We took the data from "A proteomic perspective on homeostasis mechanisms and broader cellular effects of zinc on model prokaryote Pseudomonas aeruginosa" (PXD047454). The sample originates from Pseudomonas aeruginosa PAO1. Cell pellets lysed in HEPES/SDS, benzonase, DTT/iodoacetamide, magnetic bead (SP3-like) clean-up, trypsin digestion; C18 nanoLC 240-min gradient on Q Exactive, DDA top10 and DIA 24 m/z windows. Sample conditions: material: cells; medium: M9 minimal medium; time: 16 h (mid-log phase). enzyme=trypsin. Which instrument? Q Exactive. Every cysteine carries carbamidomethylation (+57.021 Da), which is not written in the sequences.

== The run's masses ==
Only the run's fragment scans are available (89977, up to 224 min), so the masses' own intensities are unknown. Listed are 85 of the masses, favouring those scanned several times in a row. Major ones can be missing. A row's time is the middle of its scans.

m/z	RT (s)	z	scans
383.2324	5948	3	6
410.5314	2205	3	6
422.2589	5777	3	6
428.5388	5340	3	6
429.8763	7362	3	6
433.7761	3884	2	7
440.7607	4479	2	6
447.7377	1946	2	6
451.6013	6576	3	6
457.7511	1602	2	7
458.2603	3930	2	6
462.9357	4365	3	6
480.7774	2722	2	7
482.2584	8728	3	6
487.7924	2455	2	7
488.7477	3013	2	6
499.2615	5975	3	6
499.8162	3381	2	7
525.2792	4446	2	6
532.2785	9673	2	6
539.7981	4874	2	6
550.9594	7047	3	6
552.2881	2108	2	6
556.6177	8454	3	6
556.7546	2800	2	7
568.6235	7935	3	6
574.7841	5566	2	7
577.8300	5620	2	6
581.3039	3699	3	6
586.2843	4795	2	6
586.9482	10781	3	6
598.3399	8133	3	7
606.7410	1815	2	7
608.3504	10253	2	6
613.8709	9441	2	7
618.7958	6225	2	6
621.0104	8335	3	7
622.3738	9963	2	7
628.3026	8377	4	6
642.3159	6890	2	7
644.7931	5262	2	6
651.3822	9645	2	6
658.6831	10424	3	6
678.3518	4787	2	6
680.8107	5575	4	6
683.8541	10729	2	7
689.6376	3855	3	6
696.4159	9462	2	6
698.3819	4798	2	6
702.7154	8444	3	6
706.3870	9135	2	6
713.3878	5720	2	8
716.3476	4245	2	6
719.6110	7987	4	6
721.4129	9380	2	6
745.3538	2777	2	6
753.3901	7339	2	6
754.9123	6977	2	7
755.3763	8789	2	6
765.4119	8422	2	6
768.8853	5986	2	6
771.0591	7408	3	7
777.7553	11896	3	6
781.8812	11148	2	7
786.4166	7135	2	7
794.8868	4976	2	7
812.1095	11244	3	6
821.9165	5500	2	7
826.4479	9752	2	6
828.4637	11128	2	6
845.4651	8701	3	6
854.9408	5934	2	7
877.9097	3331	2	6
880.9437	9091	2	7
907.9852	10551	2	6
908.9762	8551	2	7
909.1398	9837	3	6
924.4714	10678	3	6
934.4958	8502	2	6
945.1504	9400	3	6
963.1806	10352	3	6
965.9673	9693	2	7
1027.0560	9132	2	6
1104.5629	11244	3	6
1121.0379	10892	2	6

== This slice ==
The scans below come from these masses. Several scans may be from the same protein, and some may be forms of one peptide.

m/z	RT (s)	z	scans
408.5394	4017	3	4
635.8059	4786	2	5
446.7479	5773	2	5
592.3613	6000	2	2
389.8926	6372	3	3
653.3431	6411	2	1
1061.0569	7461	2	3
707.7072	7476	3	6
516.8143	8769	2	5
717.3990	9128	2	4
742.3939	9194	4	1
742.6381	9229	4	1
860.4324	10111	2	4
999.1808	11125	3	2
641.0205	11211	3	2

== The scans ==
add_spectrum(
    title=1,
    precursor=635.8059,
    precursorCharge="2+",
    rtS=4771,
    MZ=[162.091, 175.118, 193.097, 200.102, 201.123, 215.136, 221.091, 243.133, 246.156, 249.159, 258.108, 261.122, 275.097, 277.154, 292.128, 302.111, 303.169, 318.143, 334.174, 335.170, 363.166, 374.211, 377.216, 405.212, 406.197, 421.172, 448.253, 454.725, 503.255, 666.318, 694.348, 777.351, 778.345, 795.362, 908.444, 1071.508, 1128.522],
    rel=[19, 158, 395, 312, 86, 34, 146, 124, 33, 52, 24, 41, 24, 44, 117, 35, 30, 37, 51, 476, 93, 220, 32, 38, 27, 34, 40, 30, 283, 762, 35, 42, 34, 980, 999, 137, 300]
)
Peak annotations:
mz,ion
175.12,y1
246.16,y2
374.21,y3
503.26,y4
666.32,y5
795.36,y6
908.44,y7
454.73,y7 2+
1071.51,y8
1128.52,y9
200.10,b3
363.17,b4
777.35,y6-H2O
335.17,a4
193.10,internal-GY-CO
215.14,internal-LE-CO
221.09,internal-GY
243.13,internal-LE
249.16,internal-YL-CO
258.11,internal-EQ
277.15,internal-YL
292.13,internal-AGY
334.17,internal-GYL
405.21,internal-AGYL
406.20,internal-YLE
421.17,internal-YEQ
Proposed peptide: AAGYLEYEQAR (99%)
From: UDP-N-acetyl-2-amino-2-deoxy-D-glucuronate oxidase (wbpB, G3XD23)

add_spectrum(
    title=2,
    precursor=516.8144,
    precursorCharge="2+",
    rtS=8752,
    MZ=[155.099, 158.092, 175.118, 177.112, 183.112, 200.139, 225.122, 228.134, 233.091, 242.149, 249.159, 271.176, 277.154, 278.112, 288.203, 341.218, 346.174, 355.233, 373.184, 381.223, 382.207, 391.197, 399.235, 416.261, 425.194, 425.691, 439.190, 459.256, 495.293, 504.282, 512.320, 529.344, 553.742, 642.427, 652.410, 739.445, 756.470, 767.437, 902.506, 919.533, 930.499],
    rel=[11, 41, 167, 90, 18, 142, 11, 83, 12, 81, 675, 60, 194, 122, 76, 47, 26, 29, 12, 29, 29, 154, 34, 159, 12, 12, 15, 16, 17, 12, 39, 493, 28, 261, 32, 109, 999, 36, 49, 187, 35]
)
Peak annotations:
mz,ion
175.12,y1
288.20,y2
416.26,y3
529.34,y4
642.43,y5
756.47,y6
919.53,y7
277.15,b2
391.20,b3
504.28,b4
158.09,y1-NH3
271.18,y2-NH3
399.24,y3-NH3
512.32,y4-NH3
739.45,y6-NH3
902.51,y7-NH3
373.18,b3-H2O
249.16,a2
200.14,internal-NI-CO
228.13,internal-NI
242.15,internal-LQ
278.11,internal-YN
341.22,internal-NIL
355.23,internal-ILQ
Proposed peptide: LYNILQLR (99%)
From: UDP-N-acetyl-2-amino-2-deoxy-D-glucuronate oxidase (wbpB, G3XD23)

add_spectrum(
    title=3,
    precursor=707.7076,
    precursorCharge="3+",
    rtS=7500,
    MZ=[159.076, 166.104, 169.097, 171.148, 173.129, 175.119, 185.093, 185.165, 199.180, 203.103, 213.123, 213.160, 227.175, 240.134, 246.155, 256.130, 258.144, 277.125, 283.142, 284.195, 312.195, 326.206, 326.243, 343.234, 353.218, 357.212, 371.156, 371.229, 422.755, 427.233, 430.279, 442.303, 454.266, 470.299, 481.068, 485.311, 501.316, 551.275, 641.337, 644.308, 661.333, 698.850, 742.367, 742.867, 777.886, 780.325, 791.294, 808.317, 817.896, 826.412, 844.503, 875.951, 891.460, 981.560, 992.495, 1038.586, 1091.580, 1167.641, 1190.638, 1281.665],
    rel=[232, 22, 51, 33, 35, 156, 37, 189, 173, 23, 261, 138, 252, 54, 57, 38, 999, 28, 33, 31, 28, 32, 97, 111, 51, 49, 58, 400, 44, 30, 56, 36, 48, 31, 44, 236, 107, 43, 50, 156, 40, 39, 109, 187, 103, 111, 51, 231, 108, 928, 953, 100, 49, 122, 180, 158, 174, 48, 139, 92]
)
Peak annotations:
mz,ion
175.12,y1
246.16,y2
430.28,y4
501.32,y5
844.50,y8
422.76,y8 2+
981.56,y9
1038.59,y10
1167.64,y11
1281.67,y12
641.34,y12 2+
698.85,y13 2+
742.37,y14 2+
777.89,y15 2+
826.41,y16 2+
875.95,y17 2+
159.08,b2
258.14,b3
371.23,b4
470.30,b5
817.90,y16-NH3 2+
240.13,b3-H2O
353.22,b4-H2O
343.23,a4
442.30,a5
169.10,internal-PA
185.17,internal-VI-CO
213.16,internal-VI
256.13,internal-PAS
284.20,internal-AVI
371.16,internal-PASD
742.87,y14 2+ 13C
Proposed peptide: SAVIVPASDNEGHPFVAALAR (99%)
From: UDP-N-acetyl-2-amino-2-deoxy-D-glucuronate oxidase (wbpB, G3XD23)

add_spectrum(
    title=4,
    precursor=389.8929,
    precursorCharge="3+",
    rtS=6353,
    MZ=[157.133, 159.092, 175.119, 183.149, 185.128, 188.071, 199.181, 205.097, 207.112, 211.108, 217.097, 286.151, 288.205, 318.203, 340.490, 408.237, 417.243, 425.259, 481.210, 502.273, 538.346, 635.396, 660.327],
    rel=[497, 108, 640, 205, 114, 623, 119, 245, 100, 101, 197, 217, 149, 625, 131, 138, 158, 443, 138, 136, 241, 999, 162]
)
Peak annotations:
mz,ion
175.12,y1
288.21,y2
425.26,y3
538.35,y4
635.40,y5
318.20,y5 2+
408.24,y3-NH3
211.11,b2-NH3
Proposed peptide: VQFSAPIHLR (99%)
From: Glycerol-3-phosphate acyltransferase (plsB, Q9HXW7)

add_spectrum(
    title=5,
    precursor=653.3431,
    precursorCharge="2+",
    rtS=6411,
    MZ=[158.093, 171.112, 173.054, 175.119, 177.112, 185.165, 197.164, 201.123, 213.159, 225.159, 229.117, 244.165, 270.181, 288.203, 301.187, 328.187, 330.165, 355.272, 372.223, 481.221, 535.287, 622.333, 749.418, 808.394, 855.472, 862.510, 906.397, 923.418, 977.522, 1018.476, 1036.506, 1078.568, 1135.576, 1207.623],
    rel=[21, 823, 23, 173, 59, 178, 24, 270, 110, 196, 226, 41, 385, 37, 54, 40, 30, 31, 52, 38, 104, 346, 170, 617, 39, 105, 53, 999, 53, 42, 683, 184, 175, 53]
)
Peak annotations:
mz,ion
175.12,y1
288.20,y2
622.33,y5
808.39,y7
923.42,y8
1036.51,y9
1135.58,y10
171.11,b2
270.18,b3
1018.48,b10
158.09,y1-NH3
906.40,y8-NH3
173.05,internal-DG
185.17,internal-VL-CO
213.16,internal-VL
328.19,internal-VLD
Proposed peptide: VAVLDGEGNYLR (99%)
From: Probable AMP-binding enzyme (PA3860, Q9HXE6)
Another precursor seems to contribute: VETDLTLYAGPK (2+), giving b2 229.12, y2 244.17, y3 301.19, b3 330.17, y4 372.22, y5 535.29, y7 749.42, y11 1207.62

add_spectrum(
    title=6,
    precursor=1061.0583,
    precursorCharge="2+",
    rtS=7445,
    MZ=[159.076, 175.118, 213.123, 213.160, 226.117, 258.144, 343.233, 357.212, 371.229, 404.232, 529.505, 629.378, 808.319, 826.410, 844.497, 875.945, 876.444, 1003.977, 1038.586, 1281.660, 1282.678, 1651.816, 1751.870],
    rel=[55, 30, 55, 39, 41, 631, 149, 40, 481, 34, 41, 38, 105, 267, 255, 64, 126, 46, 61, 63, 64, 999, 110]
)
Same neutral mass as scan 3, at another charge. The peaks in common include that scan's b3, b4, y1, y8, y10, y12, y16 2+ and y17 2+.
Peak annotations:
mz,ion
175.12,y1
844.50,y8
1038.59,y10
1281.66,y12
1651.82,y16
826.41,y16 2+
875.95,y17 2+
159.08,b2
258.14,b3
371.23,b4
343.23,a4
213.16,internal-VI
876.44,y17 2+ 13C
Proposed peptide: SAVIVPASDNEGHPFVAALAR (90%)
From: UDP-N-acetyl-2-amino-2-deoxy-D-glucuronate oxidase (wbpB, G3XD23)

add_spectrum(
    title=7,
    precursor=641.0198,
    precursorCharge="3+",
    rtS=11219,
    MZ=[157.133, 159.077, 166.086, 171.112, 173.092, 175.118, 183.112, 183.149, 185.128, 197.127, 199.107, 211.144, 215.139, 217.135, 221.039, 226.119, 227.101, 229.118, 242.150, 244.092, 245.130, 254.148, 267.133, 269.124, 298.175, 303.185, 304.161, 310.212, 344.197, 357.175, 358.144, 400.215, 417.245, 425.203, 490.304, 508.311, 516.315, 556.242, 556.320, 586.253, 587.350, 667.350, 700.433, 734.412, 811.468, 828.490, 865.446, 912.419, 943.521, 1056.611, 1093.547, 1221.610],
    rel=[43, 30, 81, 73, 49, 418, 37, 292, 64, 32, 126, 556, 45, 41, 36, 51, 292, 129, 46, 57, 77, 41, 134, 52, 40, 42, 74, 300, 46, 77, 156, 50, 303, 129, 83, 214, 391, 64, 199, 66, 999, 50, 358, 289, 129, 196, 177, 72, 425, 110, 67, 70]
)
Peak annotations:
mz,ion
175.12,y1
304.16,y2
417.25,y3
516.32,y4
587.35,y5
700.43,y6
828.49,y7
943.52,y8
1056.61,y9
211.14,b2
310.21,b3
508.31,b5
734.41,b7
865.45,b8
1093.55,b10
1221.61,b11
400.22,y3-NH3
811.47,y7-NH3
490.30,b5-H2O
183.15,a2
157.13,internal-LA-CO
171.11,internal-AV
185.13,internal-LA
197.13,internal-VP
199.11,internal-PT
217.14,internal-ML-CO
227.10,internal-PE
229.12,internal-LD
242.15,internal-QL
244.09,internal-DQ
245.13,internal-ML
298.18,internal-VPT
357.18,internal-LDQ
358.14,internal-PEM
425.20,internal-PTPE
556.24,internal-PTPEM
586.25,internal-PEMLD
Proposed peptide: PLVPTPEMLDQLAVIER (99%)
From: UDP-N-acetyl-2-amino-2-deoxy-D-glucuronate oxidase (wbpB, G3XD23)

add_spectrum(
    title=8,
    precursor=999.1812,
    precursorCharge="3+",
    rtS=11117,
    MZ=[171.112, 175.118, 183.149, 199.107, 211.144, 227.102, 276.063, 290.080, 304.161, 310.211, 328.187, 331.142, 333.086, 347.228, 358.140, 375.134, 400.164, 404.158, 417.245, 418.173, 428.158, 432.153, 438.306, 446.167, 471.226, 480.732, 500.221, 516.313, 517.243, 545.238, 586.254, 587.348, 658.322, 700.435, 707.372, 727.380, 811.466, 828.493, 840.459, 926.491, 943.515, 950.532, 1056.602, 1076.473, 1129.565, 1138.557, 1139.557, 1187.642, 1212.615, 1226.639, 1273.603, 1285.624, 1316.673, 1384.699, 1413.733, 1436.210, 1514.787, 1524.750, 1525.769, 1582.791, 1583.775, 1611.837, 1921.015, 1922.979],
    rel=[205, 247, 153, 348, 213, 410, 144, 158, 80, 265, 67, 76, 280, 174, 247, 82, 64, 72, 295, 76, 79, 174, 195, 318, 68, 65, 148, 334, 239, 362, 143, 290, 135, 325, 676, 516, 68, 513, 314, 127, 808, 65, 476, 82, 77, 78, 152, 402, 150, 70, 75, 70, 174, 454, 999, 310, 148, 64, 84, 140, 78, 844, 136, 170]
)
Relative to scan 7, this peptide measures about 1074.48 Da heavier. Shared peaks include scan 7's y2, y3, y4, y5, y6, y7, y8 and y9. Shifted by that mass: that scan's b2 to 1285.62 (b11 here), b3 to 1384.70 (b12 here), b5 to 1582.79 (b14 here).
Peak annotations:
mz,ion
175.12,y1
304.16,y2
417.25,y3
516.31,y4
587.35,y5
700.44,y6
828.49,y7
943.52,y8
1056.60,y9
1187.64,y10
1316.67,y11
1413.73,y12
707.37,y12 2+
1514.79,y13
1611.84,y14
171.11,b2
331.14,b3
446.17,b4
545.24,b5
658.32,b6
1285.62,b11
1384.70,b12
1582.79,b14
811.47,y7-NH3
926.49,y8-NH3
428.16,b4-H2O
418.17,a4
517.24,a5
183.15,internal-PL-CO
199.11,internal-PT
211.14,internal-PL
227.10,internal-PE
276.06,internal-CD
290.08,internal-CE
310.21,internal-PLV
328.19,internal-DVI
333.09,internal-GCD
358.14,internal-PEM
375.13,internal-CDV
432.15,internal-GCDV
438.31,internal-KPLV
471.23,internal-PEML
586.25,internal-PEMLD
Proposed peptide: LGCDVICEKPLVPTPEMLDQLAVIER (99%)
From: UDP-N-acetyl-2-amino-2-deoxy-D-glucuronate oxidase (wbpB, G3XD23)

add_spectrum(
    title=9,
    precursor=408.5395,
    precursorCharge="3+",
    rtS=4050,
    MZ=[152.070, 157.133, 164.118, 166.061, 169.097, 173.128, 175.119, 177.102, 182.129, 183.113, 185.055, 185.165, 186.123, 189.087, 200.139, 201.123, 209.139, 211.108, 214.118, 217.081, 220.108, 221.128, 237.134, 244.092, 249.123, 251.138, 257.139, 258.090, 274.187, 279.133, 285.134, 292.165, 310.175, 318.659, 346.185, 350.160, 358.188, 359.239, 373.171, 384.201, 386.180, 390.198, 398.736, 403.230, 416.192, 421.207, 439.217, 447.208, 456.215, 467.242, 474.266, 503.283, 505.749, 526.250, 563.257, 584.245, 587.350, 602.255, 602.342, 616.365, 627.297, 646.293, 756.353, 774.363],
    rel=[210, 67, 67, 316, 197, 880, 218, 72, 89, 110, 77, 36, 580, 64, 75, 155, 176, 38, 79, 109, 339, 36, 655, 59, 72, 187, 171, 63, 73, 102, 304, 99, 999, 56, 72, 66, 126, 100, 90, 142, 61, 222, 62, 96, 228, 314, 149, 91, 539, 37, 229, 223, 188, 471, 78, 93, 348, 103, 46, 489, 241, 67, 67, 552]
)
Peak annotations:
mz,ion
310.18,y2
439.22,y3
526.25,y4
627.30,y5
774.36,y6
456.22,y7 2+
505.75,y8 2+
214.12,b2
292.17,y2-H2O
421.21,y3-H2O
211.11,y3-H2O 2+
756.35,y6-H2O
447.21,y7-H2O 2+
186.12,a2
384.20,internal-VHF
386.18,internal-HFT
Proposed peptide: NVVHFTSEYK (99%)
From: UDP-N-acetyl-2-amino-2-deoxy-D-glucuronate oxidase (wbpB, G3XD23)

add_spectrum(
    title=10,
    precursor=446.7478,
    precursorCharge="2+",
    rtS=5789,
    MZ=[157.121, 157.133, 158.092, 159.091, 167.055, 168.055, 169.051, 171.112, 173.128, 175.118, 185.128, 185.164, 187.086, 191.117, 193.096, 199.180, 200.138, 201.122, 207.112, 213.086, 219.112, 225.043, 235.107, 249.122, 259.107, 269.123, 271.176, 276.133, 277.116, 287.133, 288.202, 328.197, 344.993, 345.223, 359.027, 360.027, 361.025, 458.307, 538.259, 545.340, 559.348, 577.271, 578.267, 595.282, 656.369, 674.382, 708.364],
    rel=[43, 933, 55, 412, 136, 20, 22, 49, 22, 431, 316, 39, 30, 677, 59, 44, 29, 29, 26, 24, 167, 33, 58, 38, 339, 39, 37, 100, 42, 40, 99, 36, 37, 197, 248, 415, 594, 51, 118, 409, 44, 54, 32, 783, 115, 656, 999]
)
Peak annotations:
mz,ion
175.12,y1
288.20,y2
345.22,y3
458.31,y4
545.34,y5
674.38,y6
219.11,b2
158.09,y1-NH3
271.18,y2-NH3
328.20,y3-NH3
656.37,y6-H2O
191.12,a2
Proposed peptide: AFESLGIR (99%)
From: InaA protein (inaA, Q9HW24)

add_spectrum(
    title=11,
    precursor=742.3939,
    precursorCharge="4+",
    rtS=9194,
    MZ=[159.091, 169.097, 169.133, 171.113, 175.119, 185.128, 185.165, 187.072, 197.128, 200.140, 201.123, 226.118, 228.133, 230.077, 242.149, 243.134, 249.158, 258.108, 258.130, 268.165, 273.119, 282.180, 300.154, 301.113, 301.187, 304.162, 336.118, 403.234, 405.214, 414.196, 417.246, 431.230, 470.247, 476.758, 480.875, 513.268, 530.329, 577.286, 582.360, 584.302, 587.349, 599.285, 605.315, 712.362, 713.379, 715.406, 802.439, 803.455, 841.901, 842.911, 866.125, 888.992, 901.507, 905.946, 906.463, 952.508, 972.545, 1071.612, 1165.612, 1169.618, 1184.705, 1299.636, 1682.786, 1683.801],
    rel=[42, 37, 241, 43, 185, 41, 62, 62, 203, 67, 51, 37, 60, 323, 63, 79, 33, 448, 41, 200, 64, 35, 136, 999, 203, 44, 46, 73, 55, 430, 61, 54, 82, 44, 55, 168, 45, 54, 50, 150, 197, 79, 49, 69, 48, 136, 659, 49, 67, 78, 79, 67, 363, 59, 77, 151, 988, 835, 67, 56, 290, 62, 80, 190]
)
Peak annotations:
mz,ion
175.12,y1
470.25,y4
599.29,y5
300.15,y5 2+
712.36,y6
1299.64,y11
1682.79,y16
841.90,y16 2+
905.95,y17 2+
258.11,b3
1683.80,y16 13C
Proposed peptide: AGELPVAYIQLKPGASASEEELLEHASR via the M+1 peak (90%)
From: Probable AMP-binding enzyme (PA3860, Q9HXE6)

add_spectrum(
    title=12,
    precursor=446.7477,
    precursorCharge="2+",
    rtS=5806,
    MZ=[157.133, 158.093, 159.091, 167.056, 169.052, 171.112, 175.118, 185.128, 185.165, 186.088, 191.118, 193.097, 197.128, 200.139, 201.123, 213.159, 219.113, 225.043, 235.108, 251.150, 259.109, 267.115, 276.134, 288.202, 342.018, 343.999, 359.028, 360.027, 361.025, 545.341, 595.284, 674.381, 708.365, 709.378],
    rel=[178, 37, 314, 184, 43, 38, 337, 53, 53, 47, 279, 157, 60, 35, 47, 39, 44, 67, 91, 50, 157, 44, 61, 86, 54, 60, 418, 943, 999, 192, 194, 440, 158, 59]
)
The same precursor as scan 10 and at about the same time. The peaks in common include scan 10's b2, y1, y2, y5 and y6.
Peak annotations:
mz,ion
175.12,y1
288.20,y2
545.34,y5
674.38,y6
219.11,b2
158.09,y1-NH3
191.12,a2
Proposed peptide: AFESLGIR (65%) or FATDGLIR (30%)
The fragments do not clearly separate these candidates.
From: InaA protein (inaA, Q9HW24), if the peptide is right

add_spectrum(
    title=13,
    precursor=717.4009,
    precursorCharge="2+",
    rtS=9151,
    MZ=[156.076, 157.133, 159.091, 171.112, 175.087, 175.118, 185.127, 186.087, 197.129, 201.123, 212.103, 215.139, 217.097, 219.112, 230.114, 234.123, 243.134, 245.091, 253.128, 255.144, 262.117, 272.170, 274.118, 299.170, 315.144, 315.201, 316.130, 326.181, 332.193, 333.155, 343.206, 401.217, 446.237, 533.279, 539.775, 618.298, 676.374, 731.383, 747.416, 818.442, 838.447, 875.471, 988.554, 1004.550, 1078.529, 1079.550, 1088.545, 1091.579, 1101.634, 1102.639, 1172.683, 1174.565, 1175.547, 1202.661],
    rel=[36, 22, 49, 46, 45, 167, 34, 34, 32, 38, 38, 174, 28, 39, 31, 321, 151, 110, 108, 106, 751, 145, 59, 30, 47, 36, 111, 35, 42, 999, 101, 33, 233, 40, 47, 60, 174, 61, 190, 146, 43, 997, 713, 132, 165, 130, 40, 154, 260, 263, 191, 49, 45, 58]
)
Peak annotations:
mz,ion
175.12,y1
272.17,y2
343.21,y3
676.37,y6
747.42,y7
818.44,y8
875.47,y9
988.55,y10
1101.63,y11
1172.68,y12
262.12,b2
333.16,b3
446.24,b4
1091.58,b11
255.14,y2-NH3
326.18,y3-NH3
401.22,y8-NH3 2+
245.09,b2-NH3
315.14,b3-H2O
316.13,b3-NH3
234.12,a2
157.13,internal-AL-CO
171.11,internal-IG
185.13,internal-AL
219.11,internal-FA
332.19,internal-FAL
1102.64,y11 13C
Proposed peptide: NFALIGAAGYIAPR (99%)
From: UDP-N-acetyl-2-amino-2-deoxy-D-glucuronate oxidase (wbpB, G3XD23)

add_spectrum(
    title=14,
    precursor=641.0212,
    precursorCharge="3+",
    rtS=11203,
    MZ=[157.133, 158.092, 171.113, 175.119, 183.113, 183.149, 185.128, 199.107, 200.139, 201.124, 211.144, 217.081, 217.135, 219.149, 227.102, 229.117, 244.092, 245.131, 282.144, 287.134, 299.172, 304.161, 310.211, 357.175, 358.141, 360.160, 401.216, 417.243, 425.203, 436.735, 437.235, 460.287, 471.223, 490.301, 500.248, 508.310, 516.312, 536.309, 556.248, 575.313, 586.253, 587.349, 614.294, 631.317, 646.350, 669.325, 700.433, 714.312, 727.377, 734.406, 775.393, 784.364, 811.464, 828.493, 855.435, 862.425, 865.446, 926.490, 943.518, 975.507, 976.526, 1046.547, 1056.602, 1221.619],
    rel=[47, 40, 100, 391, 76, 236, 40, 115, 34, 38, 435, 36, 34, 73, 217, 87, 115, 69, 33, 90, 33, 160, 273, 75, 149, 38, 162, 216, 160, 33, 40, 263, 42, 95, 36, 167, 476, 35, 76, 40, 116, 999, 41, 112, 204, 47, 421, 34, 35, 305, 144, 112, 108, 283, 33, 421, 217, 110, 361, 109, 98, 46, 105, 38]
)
The same precursor as scan 7 and at about the same time. Shared peaks include scan 7's y2, y3, y4, y5, y6, y7, y8 and y9.
Peak annotations:
mz,ion
175.12,y1
304.16,y2
417.24,y3
516.31,y4
587.35,y5
700.43,y6
828.49,y7
943.52,y8
1056.60,y9
211.14,b2
310.21,b3
508.31,b5
734.41,b7
865.45,b8
1221.62,b11
158.09,y1-NH3
287.13,y2-NH3
811.46,y7-NH3
926.49,y8-NH3
490.30,b5-H2O
183.15,a2
157.13,internal-LA-CO
171.11,internal-AV
185.13,internal-LA
199.11,internal-PT
201.12,internal-LD-CO
217.14,internal-ML-CO
227.10,internal-PE
229.12,internal-LD
244.09,internal-DQ
245.13,internal-ML
357.18,internal-LDQ
358.14,internal-PEM
360.16,internal-MLD
425.20,internal-PTPE
471.22,internal-PEML
586.25,internal-PEMLD
669.33,internal-PTPEML
714.31,internal-PEMLDQ
Proposed peptide: PLVPTPEMLDQLAVIER (99%)
From: UDP-N-acetyl-2-amino-2-deoxy-D-glucuronate oxidase (wbpB, G3XD23)

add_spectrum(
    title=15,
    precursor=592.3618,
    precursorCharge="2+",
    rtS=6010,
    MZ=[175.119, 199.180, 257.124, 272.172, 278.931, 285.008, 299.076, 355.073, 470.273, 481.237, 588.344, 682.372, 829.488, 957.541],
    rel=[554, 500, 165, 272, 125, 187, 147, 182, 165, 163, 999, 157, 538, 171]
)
Peak annotations:
mz,ion
175.12,y1
588.34,y6
829.49,y8
957.54,y9
470.27,y9-H2O 2+
199.18,a2
257.12,internal-QQ
Proposed peptide: ILQQIGATIAR (90%)
From: InaA protein (inaA, Q9HW24)

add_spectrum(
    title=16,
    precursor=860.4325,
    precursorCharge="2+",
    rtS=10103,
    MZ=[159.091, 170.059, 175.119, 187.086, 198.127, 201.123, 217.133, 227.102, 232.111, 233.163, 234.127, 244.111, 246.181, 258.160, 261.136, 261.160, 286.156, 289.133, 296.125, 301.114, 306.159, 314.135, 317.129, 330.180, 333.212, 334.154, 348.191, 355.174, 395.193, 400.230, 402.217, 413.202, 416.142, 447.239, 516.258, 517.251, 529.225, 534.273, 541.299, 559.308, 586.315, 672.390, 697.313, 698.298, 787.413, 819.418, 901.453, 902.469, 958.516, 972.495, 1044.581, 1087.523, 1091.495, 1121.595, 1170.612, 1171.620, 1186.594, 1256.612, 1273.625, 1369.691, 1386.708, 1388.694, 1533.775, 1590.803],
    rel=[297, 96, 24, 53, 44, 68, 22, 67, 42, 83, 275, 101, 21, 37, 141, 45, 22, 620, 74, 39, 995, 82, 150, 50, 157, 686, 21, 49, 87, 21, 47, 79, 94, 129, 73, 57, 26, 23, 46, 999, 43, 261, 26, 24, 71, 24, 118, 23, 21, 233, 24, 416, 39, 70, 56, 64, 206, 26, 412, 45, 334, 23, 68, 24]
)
Peak annotations:
mz,ion
246.18,y2
333.21,y3
559.31,y5
672.39,y6
787.41,y7
901.45,y8
972.50,y9
1087.52,y10
1186.59,y11
1273.63,y12
1386.71,y13
1533.78,y14
334.15,b2
447.24,b3
534.27,b4
541.30,y5-H2O
1369.69,y13-NH3
516.26,b4-H2O
306.16,a2
201.12,internal-LS
227.10,internal-PE
233.16,internal-FL-CO
261.16,internal-FL
296.13,internal-PES-H2O
301.11,internal-DAN
314.14,internal-PES
330.18,internal-FLS-H2O
348.19,internal-FLS
413.20,internal-PESV
416.14,internal-DAND
159.09,Imm-W
Proposed peptide: WFLSVDANDLPESVK (99%)
From: UDP-N-acetyl-2-amino-2-deoxy-D-glucuronate oxidase (wbpB, G3XD23)

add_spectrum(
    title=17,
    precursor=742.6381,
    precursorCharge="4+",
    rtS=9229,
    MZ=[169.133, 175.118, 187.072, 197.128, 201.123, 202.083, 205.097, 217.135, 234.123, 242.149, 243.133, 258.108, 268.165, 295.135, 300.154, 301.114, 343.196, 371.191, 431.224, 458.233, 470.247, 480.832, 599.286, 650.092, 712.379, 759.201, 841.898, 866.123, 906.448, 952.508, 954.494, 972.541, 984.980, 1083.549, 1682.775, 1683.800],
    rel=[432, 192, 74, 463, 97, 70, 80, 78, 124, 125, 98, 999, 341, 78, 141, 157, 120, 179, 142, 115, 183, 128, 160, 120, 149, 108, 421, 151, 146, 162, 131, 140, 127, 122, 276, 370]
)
Peak annotations:
mz,ion
175.12,y1
470.25,y4
599.29,y5
300.15,y5 2+
712.38,y6
954.49,y8
1083.55,y9
1682.78,y16
841.90,y16 2+
258.11,b3
371.19,b4
343.20,a4
169.13,internal-PV-CO
187.07,internal-GE
197.13,internal-PV
242.15,internal-IQ
243.13,internal-EL
268.17,internal-PVA
431.22,internal-PVAY
Proposed peptide: AGELPVAYIQLKPGASASEEELLEHASR via the M+2 peak (90%)
From: Probable AMP-binding enzyme (PA3860, Q9HXE6)

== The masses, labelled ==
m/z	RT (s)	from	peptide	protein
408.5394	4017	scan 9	NVVHFTSEYK	wbpB
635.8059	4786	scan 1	AAGYLEYEQAR	wbpB
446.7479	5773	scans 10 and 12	AFESLGIR	inaA
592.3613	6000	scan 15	ILQQIGATIAR	inaA
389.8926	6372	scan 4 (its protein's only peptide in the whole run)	VQFSAPIHLR	plsB (rests on one peptide)
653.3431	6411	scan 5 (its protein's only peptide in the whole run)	VAVLDGEGNYLR	Probable AMP-binding enzyme (Q9HXE6) (rests on one peptide)
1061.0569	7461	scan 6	SAVIVPASDNEGHPFVAALAR	wbpB
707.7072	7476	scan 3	SAVIVPASDNEGHPFVAALAR	wbpB
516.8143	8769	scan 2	LYNILQLR	wbpB
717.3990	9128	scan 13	NFALIGAAGYIAPR	wbpB
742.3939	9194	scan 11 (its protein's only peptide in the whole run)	AGELPVAYIQLKPGASASEEELLEHASR via the M+1 peak	Probable AMP-binding enzyme (Q9HXE6) (rests on one peptide)
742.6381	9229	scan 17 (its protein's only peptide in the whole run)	AGELPVAYIQLKPGASASEEELLEHASR via the M+2 peak	Probable AMP-binding enzyme (Q9HXE6) (rests on one peptide)
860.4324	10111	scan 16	WFLSVDANDLPESVK	wbpB
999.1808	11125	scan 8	LGCDVICEKPLVPTPEMLDQLAVIER	wbpB
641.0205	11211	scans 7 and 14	PLVPTPEMLDQLAVIER	wbpB

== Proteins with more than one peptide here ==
- Scans 1, 2, 3, 6, 7, 8, 9, 13, 14 and 16: 8 peptides of UDP-N-acetyl-2-amino-2-deoxy-D-glucuronate oxidase (wbpB, G3XD23). These scans cover residues 3-16, 94-119, 125-132, 203-223, 226-240 and 296-316 of its 316 residues.
- Scans 5, 11 and 17: 2 peptides of Probable AMP-binding enzyme (PA3860, Q9HXE6). These scans cover residues 402-413 and 509-536 of its 632 residues.
- Scans 10 and 15: 2 peptides of InaA protein (inaA, Q9HW24). These scans cover residues 83-90 and 141-151 of its 234 residues. Scan 12 may belong here too.